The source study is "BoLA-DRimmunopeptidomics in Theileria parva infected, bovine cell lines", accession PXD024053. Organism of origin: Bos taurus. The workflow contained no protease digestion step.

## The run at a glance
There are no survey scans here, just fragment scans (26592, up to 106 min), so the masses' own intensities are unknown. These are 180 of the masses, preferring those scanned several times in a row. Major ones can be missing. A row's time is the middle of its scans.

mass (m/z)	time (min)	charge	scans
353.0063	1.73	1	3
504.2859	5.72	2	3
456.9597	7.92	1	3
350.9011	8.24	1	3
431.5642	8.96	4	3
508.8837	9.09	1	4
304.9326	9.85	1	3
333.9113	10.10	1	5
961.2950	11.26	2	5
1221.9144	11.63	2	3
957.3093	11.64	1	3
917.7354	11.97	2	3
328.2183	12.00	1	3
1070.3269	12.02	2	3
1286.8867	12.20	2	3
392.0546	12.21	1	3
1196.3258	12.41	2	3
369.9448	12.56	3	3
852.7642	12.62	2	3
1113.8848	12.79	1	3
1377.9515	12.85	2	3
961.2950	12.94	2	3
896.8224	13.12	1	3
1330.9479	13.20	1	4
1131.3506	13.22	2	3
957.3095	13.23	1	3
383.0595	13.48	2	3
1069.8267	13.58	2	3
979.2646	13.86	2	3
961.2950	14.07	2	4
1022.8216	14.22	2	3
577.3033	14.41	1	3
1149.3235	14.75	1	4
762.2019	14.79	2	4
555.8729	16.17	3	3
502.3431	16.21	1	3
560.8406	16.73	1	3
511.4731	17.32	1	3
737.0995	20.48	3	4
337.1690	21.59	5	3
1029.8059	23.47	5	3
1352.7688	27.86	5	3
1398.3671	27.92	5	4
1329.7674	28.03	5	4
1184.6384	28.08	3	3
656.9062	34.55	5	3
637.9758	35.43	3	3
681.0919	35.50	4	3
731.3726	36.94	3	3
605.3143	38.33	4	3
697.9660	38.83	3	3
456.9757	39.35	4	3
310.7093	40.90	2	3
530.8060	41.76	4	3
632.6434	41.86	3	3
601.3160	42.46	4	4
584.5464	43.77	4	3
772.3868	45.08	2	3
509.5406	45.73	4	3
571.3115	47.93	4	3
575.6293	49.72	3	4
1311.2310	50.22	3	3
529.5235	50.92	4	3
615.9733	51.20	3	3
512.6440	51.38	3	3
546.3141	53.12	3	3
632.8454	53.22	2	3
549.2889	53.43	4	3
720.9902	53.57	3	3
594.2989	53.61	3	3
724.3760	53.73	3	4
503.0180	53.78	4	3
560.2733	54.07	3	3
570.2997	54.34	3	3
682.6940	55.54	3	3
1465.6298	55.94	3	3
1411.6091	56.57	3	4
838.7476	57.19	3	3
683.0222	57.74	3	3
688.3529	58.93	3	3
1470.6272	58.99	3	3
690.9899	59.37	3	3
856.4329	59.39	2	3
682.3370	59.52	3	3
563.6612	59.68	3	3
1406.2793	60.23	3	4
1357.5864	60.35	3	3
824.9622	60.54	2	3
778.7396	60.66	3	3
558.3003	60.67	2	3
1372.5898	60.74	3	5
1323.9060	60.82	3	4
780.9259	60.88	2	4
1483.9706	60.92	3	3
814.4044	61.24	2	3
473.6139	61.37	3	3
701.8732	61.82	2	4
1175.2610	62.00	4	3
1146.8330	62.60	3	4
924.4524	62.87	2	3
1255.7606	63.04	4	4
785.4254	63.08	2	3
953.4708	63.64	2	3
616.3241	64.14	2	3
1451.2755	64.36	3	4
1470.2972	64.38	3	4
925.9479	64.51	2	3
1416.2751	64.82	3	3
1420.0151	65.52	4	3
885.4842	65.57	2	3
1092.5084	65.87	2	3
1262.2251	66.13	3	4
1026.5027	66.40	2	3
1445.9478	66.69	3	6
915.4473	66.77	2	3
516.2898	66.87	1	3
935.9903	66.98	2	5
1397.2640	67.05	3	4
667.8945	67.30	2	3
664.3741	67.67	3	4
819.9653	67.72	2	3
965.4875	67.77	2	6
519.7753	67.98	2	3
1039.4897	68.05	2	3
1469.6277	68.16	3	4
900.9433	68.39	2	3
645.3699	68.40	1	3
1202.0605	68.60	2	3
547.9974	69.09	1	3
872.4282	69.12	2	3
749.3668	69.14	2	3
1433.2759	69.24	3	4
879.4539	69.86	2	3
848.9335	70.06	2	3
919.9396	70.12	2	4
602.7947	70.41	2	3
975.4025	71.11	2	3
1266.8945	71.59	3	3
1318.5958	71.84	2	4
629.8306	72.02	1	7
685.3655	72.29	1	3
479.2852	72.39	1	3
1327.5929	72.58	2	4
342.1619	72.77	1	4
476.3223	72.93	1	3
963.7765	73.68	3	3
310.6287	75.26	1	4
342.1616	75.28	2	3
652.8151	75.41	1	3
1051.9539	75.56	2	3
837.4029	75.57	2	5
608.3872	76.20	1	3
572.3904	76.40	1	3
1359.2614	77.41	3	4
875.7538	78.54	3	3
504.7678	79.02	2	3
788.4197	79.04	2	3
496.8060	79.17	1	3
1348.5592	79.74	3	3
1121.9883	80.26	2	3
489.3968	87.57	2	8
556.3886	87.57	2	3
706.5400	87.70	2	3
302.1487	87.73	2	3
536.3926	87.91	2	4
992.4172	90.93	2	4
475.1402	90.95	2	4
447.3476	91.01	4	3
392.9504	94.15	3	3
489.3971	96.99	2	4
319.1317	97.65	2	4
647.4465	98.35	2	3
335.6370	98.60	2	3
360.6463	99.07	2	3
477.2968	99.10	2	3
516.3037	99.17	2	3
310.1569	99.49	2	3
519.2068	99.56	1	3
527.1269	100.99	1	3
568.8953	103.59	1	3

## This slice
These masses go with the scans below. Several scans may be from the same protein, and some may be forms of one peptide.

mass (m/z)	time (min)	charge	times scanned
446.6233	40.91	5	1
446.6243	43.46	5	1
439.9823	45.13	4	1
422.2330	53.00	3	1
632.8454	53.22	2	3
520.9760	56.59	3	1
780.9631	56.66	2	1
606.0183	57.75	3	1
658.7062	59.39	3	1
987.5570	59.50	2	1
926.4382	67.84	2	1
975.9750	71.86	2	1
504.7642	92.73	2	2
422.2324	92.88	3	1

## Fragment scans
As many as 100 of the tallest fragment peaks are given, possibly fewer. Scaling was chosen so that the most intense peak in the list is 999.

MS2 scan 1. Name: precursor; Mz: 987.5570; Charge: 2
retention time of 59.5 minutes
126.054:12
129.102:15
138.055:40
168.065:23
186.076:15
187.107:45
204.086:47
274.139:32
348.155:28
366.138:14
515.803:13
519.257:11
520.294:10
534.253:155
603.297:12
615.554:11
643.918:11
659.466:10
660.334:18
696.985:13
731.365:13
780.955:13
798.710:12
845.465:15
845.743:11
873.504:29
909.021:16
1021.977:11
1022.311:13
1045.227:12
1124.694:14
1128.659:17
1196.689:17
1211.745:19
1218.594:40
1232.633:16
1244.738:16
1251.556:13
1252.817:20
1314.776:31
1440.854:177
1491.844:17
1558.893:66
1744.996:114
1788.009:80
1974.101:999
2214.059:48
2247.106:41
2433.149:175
Peak annotations: 187.107 is y2 +PA, 274.139 is y3 +S, 534.253 is y5 +PY, 1314.776 is y13, 1744.996 is y17, 660.334 is b7, 731.365 is b8 +A, 1440.854 is b15, 1788.009 is b18 +PYS, 1974.101 is p, 348.155 is int. PYS
Proposed sequence: ASAPGYLAIAKKVAVPYSPA (confidence 90%)

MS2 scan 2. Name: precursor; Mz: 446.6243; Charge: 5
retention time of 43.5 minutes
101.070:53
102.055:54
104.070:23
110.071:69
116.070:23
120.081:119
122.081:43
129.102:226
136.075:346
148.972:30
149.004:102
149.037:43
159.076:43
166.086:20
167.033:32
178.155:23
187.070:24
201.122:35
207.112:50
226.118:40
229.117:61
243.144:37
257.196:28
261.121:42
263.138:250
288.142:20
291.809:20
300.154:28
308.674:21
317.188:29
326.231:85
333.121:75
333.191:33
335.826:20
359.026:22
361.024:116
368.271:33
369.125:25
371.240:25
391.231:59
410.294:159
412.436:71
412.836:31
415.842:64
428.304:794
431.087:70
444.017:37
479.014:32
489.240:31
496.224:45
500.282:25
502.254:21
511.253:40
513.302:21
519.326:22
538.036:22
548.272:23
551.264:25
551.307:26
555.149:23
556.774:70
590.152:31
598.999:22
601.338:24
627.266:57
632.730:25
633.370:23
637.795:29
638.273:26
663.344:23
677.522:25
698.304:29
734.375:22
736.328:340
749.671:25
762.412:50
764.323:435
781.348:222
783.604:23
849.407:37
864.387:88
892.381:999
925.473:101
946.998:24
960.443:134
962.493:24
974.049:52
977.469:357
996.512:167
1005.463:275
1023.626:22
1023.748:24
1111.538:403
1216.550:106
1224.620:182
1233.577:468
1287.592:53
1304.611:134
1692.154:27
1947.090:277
Peak annotations: 166.086 is y1 +F, 263.138 is y2 +P, 391.231 is y3 +K, 519.326 is y4 +K, 633.370 is y5 +N, 317.188 is y5^2, 762.412 is y6 +E, 925.473 is y7 +Y, 996.512 is y8 +A, 1111.538 is y9 +D, 1224.620 is y10 +L, 496.224 is b4, 627.266 is b5 +M, 764.323 is b6 +H, 892.381 is b7 +Q, 1005.463 is b8 +I, 335.826 is b8^3, 1233.577 is b10 +LD, 1304.611 is b11 +A, 308.674 is y5-17^2, 551.264 is b9-17^2, 1216.550 is b10-17, 1287.592 is b11-17, 736.328 is a6, 864.387 is a7, 977.469 is a8, 159.076 is int. DA-28, 187.070 is int. DA, 201.122 is int. LD-28, 229.117 is int. LD, 243.144 is int. NK, 257.196 is int. KK, 300.154 is int. LDA, 371.240 is int. NKK, 500.282 is int. ENKK, 101.070 is immonium Q, 102.055 is immonium E, 110.071 is immonium H, 120.081 is immonium F, 136.075 is immonium Y
Proposed sequence: SHRDMHQILDAYENKKPF (confidence 99%)

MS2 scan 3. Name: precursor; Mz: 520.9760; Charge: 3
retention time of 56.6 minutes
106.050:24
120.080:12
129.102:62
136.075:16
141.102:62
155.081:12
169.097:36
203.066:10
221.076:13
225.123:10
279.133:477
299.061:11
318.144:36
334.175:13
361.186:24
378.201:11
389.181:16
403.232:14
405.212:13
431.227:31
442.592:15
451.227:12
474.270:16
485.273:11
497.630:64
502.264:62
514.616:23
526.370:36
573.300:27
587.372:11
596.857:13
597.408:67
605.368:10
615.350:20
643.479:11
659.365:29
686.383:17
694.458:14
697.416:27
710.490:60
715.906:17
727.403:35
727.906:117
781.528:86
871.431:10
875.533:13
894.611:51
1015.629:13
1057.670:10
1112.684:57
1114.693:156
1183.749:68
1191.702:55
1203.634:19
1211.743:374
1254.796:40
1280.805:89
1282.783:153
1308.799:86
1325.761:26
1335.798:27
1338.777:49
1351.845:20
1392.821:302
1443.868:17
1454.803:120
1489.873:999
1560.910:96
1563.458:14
Peak annotations: 279.133 is y2 +PY, 378.201 is y3 +V, 875.533 is y8, 1335.798 is y12, 1392.821 is y13 +G, 1489.873 is y14 +P, 169.097 is b2 +AP, 389.181 is b4 +GY, 502.264 is b5 +L, 573.300 is b6 +A, 686.383 is b7 +I, 1112.684 is b11, 1282.783 is b13 +AV, 431.227 is y4-18, 141.102 is a2, 361.186 is a4, 474.270 is a5, 1254.796 is a13, 1560.910 is p, 155.081 is int. PG, 318.144 is int. PGY, 334.175 is int. GYL, 405.212 is int. GYLA, 615.350 is int. PGYLAI, 136.075 is immonium Y
Proposed sequence: APGYLAIAKKVAVPY (confidence 99%)

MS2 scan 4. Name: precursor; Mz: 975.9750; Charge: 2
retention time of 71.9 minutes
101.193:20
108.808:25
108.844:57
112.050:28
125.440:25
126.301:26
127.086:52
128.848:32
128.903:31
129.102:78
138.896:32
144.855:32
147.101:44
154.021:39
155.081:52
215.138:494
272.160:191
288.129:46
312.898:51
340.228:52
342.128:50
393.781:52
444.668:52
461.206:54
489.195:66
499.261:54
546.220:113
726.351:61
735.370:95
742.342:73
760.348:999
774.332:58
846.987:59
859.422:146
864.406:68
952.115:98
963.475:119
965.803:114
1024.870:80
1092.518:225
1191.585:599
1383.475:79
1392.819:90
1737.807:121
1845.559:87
Peak annotations: 215.138 is y2 +PV, 272.160 is y3 +G, 760.348 is y7, 859.422 is y8 +V, 735.370 is b6, 864.406 is b7 +E, 963.475 is b8 +V, 1092.518 is b9 +E, 1191.585 is b10 +V, 742.342 is y7-18, 127.086 is int. GP-28, 155.081 is int. GP, 342.128 is int. PED, 489.195 is int. PEDF, 546.220 is int. PEDFG
Proposed sequence: DYSKLQEVEVPEDFGPV (confidence 90%)

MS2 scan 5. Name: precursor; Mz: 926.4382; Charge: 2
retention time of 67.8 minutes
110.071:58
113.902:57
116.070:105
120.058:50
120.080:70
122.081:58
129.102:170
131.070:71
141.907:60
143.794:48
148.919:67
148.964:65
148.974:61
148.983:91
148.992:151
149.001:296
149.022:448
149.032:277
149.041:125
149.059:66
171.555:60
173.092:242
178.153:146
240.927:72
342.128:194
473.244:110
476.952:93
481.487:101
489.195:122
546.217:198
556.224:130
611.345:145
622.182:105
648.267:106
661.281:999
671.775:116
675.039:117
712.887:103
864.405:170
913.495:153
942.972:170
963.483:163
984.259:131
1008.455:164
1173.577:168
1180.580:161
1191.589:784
Against scan 4, the neutral mass is about 99.07 Da lighter. The peaks in common include that scan's b7, b8 and b10. Shifted by that mass: scan 4's y3 to 173.092 (y2 here), y7 to 661.281 (y6 here).
Peak annotations: 116.070 is y1 +P, 173.092 is y2 +G, 661.281 is y6, 864.405 is b7, 963.483 is b8 +V, 1191.589 is b10 +EV, 546.217 is y5-18, 1173.577 is b10-18, 342.128 is int. PED, 489.195 is int. PEDF, 120.080 is immonium F
Proposed sequence: DYSKLQEVEVPEDFGP (confidence 90%)

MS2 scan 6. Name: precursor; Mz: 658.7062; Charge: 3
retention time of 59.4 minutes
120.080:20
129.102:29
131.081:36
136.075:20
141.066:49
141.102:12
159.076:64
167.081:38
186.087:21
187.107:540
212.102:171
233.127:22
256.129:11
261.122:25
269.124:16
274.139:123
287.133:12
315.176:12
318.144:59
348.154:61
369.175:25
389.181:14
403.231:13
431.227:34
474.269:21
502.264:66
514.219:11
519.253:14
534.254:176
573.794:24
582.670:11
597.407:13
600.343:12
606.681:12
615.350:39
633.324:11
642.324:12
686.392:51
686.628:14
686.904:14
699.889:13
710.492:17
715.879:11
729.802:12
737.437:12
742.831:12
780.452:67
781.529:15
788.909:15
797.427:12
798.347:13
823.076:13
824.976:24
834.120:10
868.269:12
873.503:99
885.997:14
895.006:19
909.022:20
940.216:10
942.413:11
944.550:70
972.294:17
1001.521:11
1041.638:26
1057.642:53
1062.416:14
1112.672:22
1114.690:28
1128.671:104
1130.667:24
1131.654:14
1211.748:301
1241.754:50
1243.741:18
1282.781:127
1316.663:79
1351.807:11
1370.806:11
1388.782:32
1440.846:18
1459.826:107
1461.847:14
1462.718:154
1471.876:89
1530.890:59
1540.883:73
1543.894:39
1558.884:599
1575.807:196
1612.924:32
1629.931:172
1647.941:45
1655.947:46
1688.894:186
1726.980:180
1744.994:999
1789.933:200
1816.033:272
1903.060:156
The same neutral mass as scan 1, at another charge and at about the same time. The peaks in common include scan 1's b15, y2, y3, y5 and y17.
Peak annotations: 187.107 is y2 +PA, 274.139 is y3 +S, 534.254 is y5 +PY, 633.324 is y6 +V, 1243.741 is y12, 1647.941 is y16, 1744.994 is y17 +P, 1816.033 is y18 +A, 1903.060 is y19 +S, 159.076 is b2 +AS, 1440.846 is b15, 256.129 is y3-18, 1629.931 is y16-18, 1726.980 is y17-18, 141.066 is b2-18, 212.102 is b3-18, 642.324 is b7-18, 885.997 is b18-17^2, 131.081 is a2, 233.127 is int. PY-28, 261.122 is int. PY, 318.144 is int. PGY, 348.154 is int. PYS, 389.181 is int. APGY, 431.227 is int. PGYL, 502.264 is int. PGYLA, 615.350 is int. PGYLAI, 136.075 is immonium Y
Proposed sequence: ASAPGYLAIAKKVAVPYSPA (confidence 99%)

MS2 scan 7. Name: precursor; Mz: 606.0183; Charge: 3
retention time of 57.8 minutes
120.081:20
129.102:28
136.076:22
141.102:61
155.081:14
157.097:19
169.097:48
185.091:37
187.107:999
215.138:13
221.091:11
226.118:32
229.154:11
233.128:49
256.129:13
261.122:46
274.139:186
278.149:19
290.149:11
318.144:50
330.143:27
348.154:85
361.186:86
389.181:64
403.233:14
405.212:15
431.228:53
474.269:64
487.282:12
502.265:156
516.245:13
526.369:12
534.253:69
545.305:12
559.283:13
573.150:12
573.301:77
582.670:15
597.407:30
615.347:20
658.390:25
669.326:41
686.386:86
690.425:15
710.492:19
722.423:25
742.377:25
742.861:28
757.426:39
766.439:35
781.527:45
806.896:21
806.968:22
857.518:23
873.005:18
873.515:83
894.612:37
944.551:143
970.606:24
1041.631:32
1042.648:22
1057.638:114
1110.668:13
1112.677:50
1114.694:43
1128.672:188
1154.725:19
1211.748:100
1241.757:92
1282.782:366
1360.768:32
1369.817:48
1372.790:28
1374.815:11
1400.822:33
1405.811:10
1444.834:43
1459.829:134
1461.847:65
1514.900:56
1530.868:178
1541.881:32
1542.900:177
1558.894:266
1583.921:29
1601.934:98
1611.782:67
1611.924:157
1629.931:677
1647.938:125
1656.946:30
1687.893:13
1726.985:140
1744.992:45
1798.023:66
Relative to scan 6, this peptide measures about 158.06 Da lighter. Recurring here: scan 6's y2, y3, y5, y16 and y17. Moved by the same mass: scan 6's b15 to 1282.782 (b13 here).
Peak annotations: 187.107 is y2 +PA, 274.139 is y3 +S, 534.253 is y5 +PY, 1647.938 is y16, 1744.992 is y17 +P, 873.005 is y17^2, 169.097 is b2 +AP, 226.118 is b3 +G, 389.181 is b4 +Y, 502.265 is b5 +L, 573.301 is b6 +A, 686.386 is b7 +I, 757.426 is b8 +A, 1112.677 is b11 +KKV, 1282.782 is b13 +AV, 690.425 is b14^2 +P, 1542.900 is b15 +Y, 1629.931 is b16 +S, 1726.985 is b17 +P, 256.129 is y3-18, 516.245 is y5-18, 1611.924 is b16-18, 141.102 is a2, 361.186 is a4, 474.269 is a5, 545.305 is a6, 658.390 is a7, 1514.900 is a15, 1601.934 is a16, 155.081 is int. PG, 157.097 is int. SP-28, 185.091 is int. SP, 221.091 is int. GY, 233.128 is int. PY-28, 261.122 is int. PY, 318.144 is int. PGY, 330.143 is int. PYS-18, 348.154 is int. PYS, 405.212 is int. GYLA, 431.228 is int. PGYL, 615.347 is int. PGYLAI, 136.076 is immonium Y
Proposed sequence: APGYLAIAKKVAVPYSPA (confidence 99%)

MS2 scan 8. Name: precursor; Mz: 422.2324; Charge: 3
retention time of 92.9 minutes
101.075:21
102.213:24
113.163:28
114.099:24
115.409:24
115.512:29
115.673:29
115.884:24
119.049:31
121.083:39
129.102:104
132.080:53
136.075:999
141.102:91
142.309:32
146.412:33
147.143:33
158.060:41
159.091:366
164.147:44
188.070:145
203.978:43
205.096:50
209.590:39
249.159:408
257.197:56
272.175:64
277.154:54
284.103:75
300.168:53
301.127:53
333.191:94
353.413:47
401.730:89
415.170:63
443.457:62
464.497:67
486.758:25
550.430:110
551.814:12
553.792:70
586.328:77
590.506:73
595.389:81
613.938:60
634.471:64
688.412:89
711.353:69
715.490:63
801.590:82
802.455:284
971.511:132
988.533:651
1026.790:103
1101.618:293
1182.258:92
Peak annotations: 205.096 is y1 +W, 333.191 is y2 +K, 688.412 is y5 +NIK, 802.455 is y6 +N, 401.730 is y6^2, 988.533 is y7 +W, 1101.618 is y8 +L, 277.154 is b2 +YL, 971.511 is y7-17, 249.159 is a2, 257.197 is int. KK, 272.175 is int. LW-28, 300.168 is int. LW, 301.127 is int. WN, 415.170 is int. WNN, 136.075 is immonium Y, 159.091 is immonium W
Proposed sequence: YLWNNIKKW (confidence 95%)

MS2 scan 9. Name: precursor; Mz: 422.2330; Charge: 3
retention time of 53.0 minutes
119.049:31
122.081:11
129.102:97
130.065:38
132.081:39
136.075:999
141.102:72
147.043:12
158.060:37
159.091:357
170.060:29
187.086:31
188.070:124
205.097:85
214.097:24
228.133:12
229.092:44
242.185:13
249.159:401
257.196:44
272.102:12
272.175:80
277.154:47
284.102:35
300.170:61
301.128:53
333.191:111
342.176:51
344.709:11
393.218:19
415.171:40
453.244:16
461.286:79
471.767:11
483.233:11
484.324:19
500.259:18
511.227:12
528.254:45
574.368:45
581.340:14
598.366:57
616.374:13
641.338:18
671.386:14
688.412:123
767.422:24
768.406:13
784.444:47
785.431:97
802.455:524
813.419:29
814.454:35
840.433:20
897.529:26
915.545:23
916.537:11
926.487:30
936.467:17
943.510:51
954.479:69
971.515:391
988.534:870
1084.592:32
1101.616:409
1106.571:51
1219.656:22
The same precursor as scan 8, but 40 min earlier. The peaks in common include scan 8's b2, y1, y2, y5, y6, y7 and y8.
Peak annotations: 205.097 is y1 +W, 333.191 is y2 +K, 461.286 is y3 +K, 574.368 is y4 +I, 688.412 is y5 +N, 344.709 is y5^2, 802.455 is y6 +N, 988.534 is y7 +W, 1101.616 is y8 +L, 277.154 is b2 +YL, 187.086 is y1-18, 671.386 is y5-17, 785.431 is y6-17, 393.218 is y6-17^2, 971.515 is y7-17, 1084.592 is y8-17, 249.159 is a2, 228.133 is int. NI, 229.092 is int. NN, 242.185 is int. IK, 257.196 is int. KK, 272.175 is int. LW-28, 300.170 is int. LW, 301.128 is int. WN, 342.176 is int. NNI, 415.171 is int. WNN, 484.324 is int. NIKK, 528.254 is int. LWNN, 136.075 is immonium Y, 159.091 is immonium W
Proposed sequence: YLWNNIKKW (confidence 99%)

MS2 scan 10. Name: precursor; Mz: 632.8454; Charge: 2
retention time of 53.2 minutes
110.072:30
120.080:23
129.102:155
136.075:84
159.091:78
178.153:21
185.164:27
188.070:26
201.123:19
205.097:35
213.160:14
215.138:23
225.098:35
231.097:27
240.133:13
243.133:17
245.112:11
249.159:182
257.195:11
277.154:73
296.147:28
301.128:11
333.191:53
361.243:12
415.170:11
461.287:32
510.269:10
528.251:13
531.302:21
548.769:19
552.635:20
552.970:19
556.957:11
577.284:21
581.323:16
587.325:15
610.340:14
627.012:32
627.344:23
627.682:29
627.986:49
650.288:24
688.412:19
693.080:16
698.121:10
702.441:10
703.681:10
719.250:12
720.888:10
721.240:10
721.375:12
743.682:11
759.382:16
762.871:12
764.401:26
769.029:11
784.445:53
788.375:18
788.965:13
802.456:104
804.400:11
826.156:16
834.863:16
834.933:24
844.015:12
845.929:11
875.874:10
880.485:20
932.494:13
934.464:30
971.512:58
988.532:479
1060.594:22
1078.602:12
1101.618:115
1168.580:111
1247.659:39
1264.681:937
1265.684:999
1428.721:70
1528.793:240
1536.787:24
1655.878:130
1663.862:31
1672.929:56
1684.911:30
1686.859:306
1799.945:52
The same neutral mass as scan 8, at another charge, but 40 min earlier. Recurring here: scan 8's b2, y1, y2, y5, y6, y7 and y8.
Peak annotations: 205.097 is y1 +W, 333.191 is y2 +K, 461.287 is y3 +K, 688.412 is y5 +NI, 802.456 is y6 +N, 988.532 is y7 +W, 1101.618 is y8 +L, 277.154 is b2 +YL, 577.284 is b4 +WN, 804.400 is b6 +NI, 932.494 is b7 +K, 1060.594 is b8 +K, 971.512 is y7-17, 249.159 is a2, 1264.681 is p, 415.170 is int. WNN, 528.251 is int. LWNN, 136.075 is immonium Y, 159.091 is immonium W, 1265.684 is p isotope
Proposed sequence: YLWNNIKKW (confidence 98%)

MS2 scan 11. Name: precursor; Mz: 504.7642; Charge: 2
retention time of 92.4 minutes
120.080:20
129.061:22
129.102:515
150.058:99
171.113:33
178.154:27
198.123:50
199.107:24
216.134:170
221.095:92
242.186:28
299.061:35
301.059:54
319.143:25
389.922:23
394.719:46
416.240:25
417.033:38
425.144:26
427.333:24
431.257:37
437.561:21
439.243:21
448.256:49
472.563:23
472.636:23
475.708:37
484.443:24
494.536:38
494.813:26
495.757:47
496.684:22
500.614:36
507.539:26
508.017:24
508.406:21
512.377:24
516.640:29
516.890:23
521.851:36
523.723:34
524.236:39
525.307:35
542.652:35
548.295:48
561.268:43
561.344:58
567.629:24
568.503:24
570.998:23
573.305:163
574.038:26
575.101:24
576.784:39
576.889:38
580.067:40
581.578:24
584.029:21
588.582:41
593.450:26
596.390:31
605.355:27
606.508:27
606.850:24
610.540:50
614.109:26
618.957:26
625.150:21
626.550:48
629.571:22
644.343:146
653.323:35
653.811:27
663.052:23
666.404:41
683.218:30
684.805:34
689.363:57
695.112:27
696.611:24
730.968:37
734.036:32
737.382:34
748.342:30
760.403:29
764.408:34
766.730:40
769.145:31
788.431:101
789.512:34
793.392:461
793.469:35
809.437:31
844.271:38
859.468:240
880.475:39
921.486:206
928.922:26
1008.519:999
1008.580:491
Peak annotations: 150.058 is y1 +M, 221.095 is y2 +A, 448.256 is y4 +KV, 561.344 is y5 +I, 793.392 is y7 +CE, 921.486 is y8 +K, 216.134 is b2 +SK, 319.143 is b3 +C, 561.268 is b5 +EI, 689.363 is b6 +K, 788.431 is b7 +V, 394.719 is b7^2, 859.468 is b8 +A, 198.123 is b2-18, 199.107 is b2-17, 495.757 is p-18^2, 1008.519 is p
Proposed sequence: SKCEIKVAM (confidence 98%)

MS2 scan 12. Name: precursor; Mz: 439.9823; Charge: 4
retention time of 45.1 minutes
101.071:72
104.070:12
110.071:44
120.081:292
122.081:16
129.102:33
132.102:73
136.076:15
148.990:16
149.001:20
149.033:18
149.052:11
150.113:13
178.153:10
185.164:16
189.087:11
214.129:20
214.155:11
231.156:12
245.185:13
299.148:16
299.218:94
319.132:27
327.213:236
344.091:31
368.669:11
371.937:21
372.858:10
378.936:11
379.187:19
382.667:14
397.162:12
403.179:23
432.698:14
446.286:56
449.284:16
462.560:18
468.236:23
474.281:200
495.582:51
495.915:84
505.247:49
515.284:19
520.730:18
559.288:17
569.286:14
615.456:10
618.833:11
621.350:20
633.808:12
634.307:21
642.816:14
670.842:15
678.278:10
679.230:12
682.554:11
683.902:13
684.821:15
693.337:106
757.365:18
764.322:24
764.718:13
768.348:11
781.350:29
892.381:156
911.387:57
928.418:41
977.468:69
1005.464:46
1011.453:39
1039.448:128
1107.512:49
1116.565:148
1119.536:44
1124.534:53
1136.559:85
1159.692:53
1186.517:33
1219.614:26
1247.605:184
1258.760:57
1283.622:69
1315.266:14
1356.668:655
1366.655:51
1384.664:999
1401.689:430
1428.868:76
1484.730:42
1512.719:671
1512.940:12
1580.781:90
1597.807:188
Peak annotations: 132.102 is y1 +L, 245.185 is y2 +I, 1136.559 is y9, 1283.622 is y10 +F, 214.129 is b2 +RG, 327.213 is b3 +I, 474.281 is b4 +F, 621.350 is b5 +F, 1116.565 is b9, 372.858 is b9^3, 1247.605 is b10 +M, 1384.664 is b11 +H, 1512.719 is b12 +Q, 1119.536 is y9-17, 633.808 is y10-17^2, 1366.655 is b11-18, 299.218 is a3, 446.286 is a4, 1219.614 is a10, 1356.668 is a11, 1484.730 is a12, 397.162 is int. MHQ, 101.071 is immonium Q, 110.071 is immonium H, 120.081 is immonium F
Proposed sequence: RGIFFSHRDMHQIL (confidence 99%)

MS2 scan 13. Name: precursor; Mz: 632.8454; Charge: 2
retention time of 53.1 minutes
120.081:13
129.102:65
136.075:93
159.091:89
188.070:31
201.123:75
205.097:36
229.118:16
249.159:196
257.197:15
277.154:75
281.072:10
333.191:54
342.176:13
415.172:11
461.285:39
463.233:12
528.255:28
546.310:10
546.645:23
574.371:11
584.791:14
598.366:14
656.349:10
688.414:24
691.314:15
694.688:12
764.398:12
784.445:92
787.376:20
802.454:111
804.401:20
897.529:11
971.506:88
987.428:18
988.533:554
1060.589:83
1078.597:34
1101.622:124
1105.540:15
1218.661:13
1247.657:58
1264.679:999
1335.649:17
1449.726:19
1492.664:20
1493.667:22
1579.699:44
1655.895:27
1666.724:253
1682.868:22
The same precursor as scan 10 and at about the same time. Recurring here: that scan's b8, y1, y2, y3, y5, y6, y7 and y8.
Peak annotations: 205.097 is y1 +W, 333.191 is y2 +K, 461.285 is y3 +K, 574.371 is y4 +I, 688.414 is y5 +N, 802.454 is y6 +N, 988.533 is y7 +W, 1101.622 is y8 +L, 277.154 is b2 +YL, 463.233 is b3 +W, 691.314 is b5 +NN, 804.401 is b6 +I, 1060.589 is b8 +KK, 971.506 is y7-17, 787.376 is b6-17, 249.159 is a2, 1264.679 is p, 257.197 is int. KK, 342.176 is int. NNI, 415.172 is int. WNN, 528.255 is int. LWNN, 136.075 is immonium Y, 159.091 is immonium W
Proposed sequence: YLWNNIKKW (confidence 99%)

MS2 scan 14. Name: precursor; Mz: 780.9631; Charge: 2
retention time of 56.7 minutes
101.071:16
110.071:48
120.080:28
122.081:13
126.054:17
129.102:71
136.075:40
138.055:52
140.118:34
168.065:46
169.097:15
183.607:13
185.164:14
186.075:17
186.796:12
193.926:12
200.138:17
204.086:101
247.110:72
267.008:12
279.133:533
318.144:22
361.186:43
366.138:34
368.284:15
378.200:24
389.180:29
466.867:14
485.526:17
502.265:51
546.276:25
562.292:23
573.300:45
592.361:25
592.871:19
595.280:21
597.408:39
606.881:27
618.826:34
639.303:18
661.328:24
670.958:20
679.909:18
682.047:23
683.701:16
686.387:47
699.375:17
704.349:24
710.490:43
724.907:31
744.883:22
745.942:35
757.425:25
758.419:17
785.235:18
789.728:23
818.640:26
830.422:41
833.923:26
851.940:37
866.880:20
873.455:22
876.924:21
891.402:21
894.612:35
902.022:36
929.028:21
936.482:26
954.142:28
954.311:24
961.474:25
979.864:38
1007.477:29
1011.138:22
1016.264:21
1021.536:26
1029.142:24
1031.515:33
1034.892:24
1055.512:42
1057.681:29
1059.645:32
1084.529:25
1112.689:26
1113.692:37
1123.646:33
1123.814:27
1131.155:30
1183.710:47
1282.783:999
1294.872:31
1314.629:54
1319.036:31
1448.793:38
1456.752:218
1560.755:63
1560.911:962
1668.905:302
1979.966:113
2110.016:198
Same neutral mass as scan 3, in a different charge state and at about the same time. The peaks in common include that scan's b4, b5, b6, b7, b11, b13, y2 and y3.
Peak annotations: 279.133 is y2 +PY, 378.200 is y3 +V, 1059.645 is y10, 169.097 is b2 +AP, 389.180 is b4 +GY, 502.265 is b5 +L, 573.300 is b6 +A, 686.387 is b7 +I, 757.425 is b8 +A, 1112.689 is b11 +KKV, 1183.710 is b12 +A, 592.361 is b12^2, 1282.783 is b13 +V, 361.186 is a4, 1560.911 is p, 318.144 is int. PGY, 136.075 is immonium Y
Proposed sequence: APGYLAIAKKVAVPY (confidence 99%)

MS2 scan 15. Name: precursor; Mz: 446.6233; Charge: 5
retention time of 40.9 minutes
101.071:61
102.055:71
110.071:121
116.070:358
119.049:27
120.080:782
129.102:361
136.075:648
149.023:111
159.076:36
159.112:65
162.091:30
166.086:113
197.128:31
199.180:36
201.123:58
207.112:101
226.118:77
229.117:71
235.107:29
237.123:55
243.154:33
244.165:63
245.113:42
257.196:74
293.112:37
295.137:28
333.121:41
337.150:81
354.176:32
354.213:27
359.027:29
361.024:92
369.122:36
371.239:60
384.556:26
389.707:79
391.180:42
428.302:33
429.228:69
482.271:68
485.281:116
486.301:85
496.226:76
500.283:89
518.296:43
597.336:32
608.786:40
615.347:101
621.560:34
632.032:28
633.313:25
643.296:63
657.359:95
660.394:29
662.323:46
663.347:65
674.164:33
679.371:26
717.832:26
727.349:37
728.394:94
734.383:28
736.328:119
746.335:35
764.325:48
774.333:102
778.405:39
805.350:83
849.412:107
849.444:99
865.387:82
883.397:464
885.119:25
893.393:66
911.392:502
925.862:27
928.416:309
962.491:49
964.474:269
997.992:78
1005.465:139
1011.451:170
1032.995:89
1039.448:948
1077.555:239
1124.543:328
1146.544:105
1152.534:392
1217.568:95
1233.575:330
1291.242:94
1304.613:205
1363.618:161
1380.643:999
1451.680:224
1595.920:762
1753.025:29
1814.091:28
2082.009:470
Peak annotations: 116.070 is y1 +P, 244.165 is y2 +K, 486.301 is y4 +NK, 615.347 is y5 +E, 778.405 is y6 +Y, 389.707 is y6^2, 849.444 is y7 +A, 964.474 is y8 +D, 1077.555 is y9 +L, 997.992 is y16^2, 2082.009 is y17 +S, 235.107 is b2 +FS, 643.296 is b5 +HRD, 774.333 is b6 +M, 911.392 is b7 +H, 1039.448 is b8 +Q, 1152.534 is b9 +I, 633.313 is b10^2 +L, 1380.643 is b11 +D, 1451.680 is b12 +A, 597.336 is y5-18, 1032.995 is y17-17^2, 1363.618 is b11-17, 717.832 is b12-17^2, 207.112 is a2, 746.335 is a6, 883.397 is a7, 1011.451 is a8, 1124.543 is a9, 201.123 is int. LD-28, 229.117 is int. LD, 257.196 is int. KK, 293.112 is int. YE, 371.239 is int. NKK, 496.226 is int. SHRD, 500.283 is int. ENKK, 101.071 is immonium Q, 102.055 is immonium E, 110.071 is immonium H, 120.080 is immonium F, 136.075 is immonium Y
Proposed sequence: FSHRDMHQILDAYENKKP (confidence 99%)

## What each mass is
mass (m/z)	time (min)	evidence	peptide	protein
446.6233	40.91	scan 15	FSHRDMHQILDAYENKKP	WARS1
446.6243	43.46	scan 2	SHRDMHQILDAYENKKPF	WARS1
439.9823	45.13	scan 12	RGIFFSHRDMHQIL	WARS1
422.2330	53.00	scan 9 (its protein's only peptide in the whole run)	YLWNNIKKW	CAPNS1 (rests on one peptide)
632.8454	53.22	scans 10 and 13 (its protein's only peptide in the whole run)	YLWNNIKKW	CAPNS1 (rests on one peptide)
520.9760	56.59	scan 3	APGYLAIAKKVAVPY	CPE
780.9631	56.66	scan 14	APGYLAIAKKVAVPY	CPE
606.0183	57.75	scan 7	APGYLAIAKKVAVPYSPA	CPE
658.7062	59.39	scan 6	ASAPGYLAIAKKVAVPYSPA	CPE
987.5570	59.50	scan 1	ASAPGYLAIAKKVAVPYSPA	CPE
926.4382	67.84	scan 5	DYSKLQEVEVPEDFGP	EML2
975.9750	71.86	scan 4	DYSKLQEVEVPEDFGPV	EML2
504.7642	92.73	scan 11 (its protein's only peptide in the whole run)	SKCEIKVAM	HNRNPD (rests on one peptide)
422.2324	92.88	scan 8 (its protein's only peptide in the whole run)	YLWNNIKKW	CAPNS1 (rests on one peptide)

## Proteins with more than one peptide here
- Scans 1, 3, 6, 7 and 14: 3 peptides of Carboxypeptidase E (CPE, P04836). These scans cover residues 422-441 of its 475 residues.
- Scans 2, 12 and 15: 3 peptides of Tryptophan--tRNA ligase, cytoplasmic (WARS1, P17248). These scans cover residues 139-161 of its 476 residues.
- Scans 4 and 5: 2 peptides of EMAP like 2 (EML2, A0A3Q1LJU5). These scans cover residues 459-475 of its 784 residues.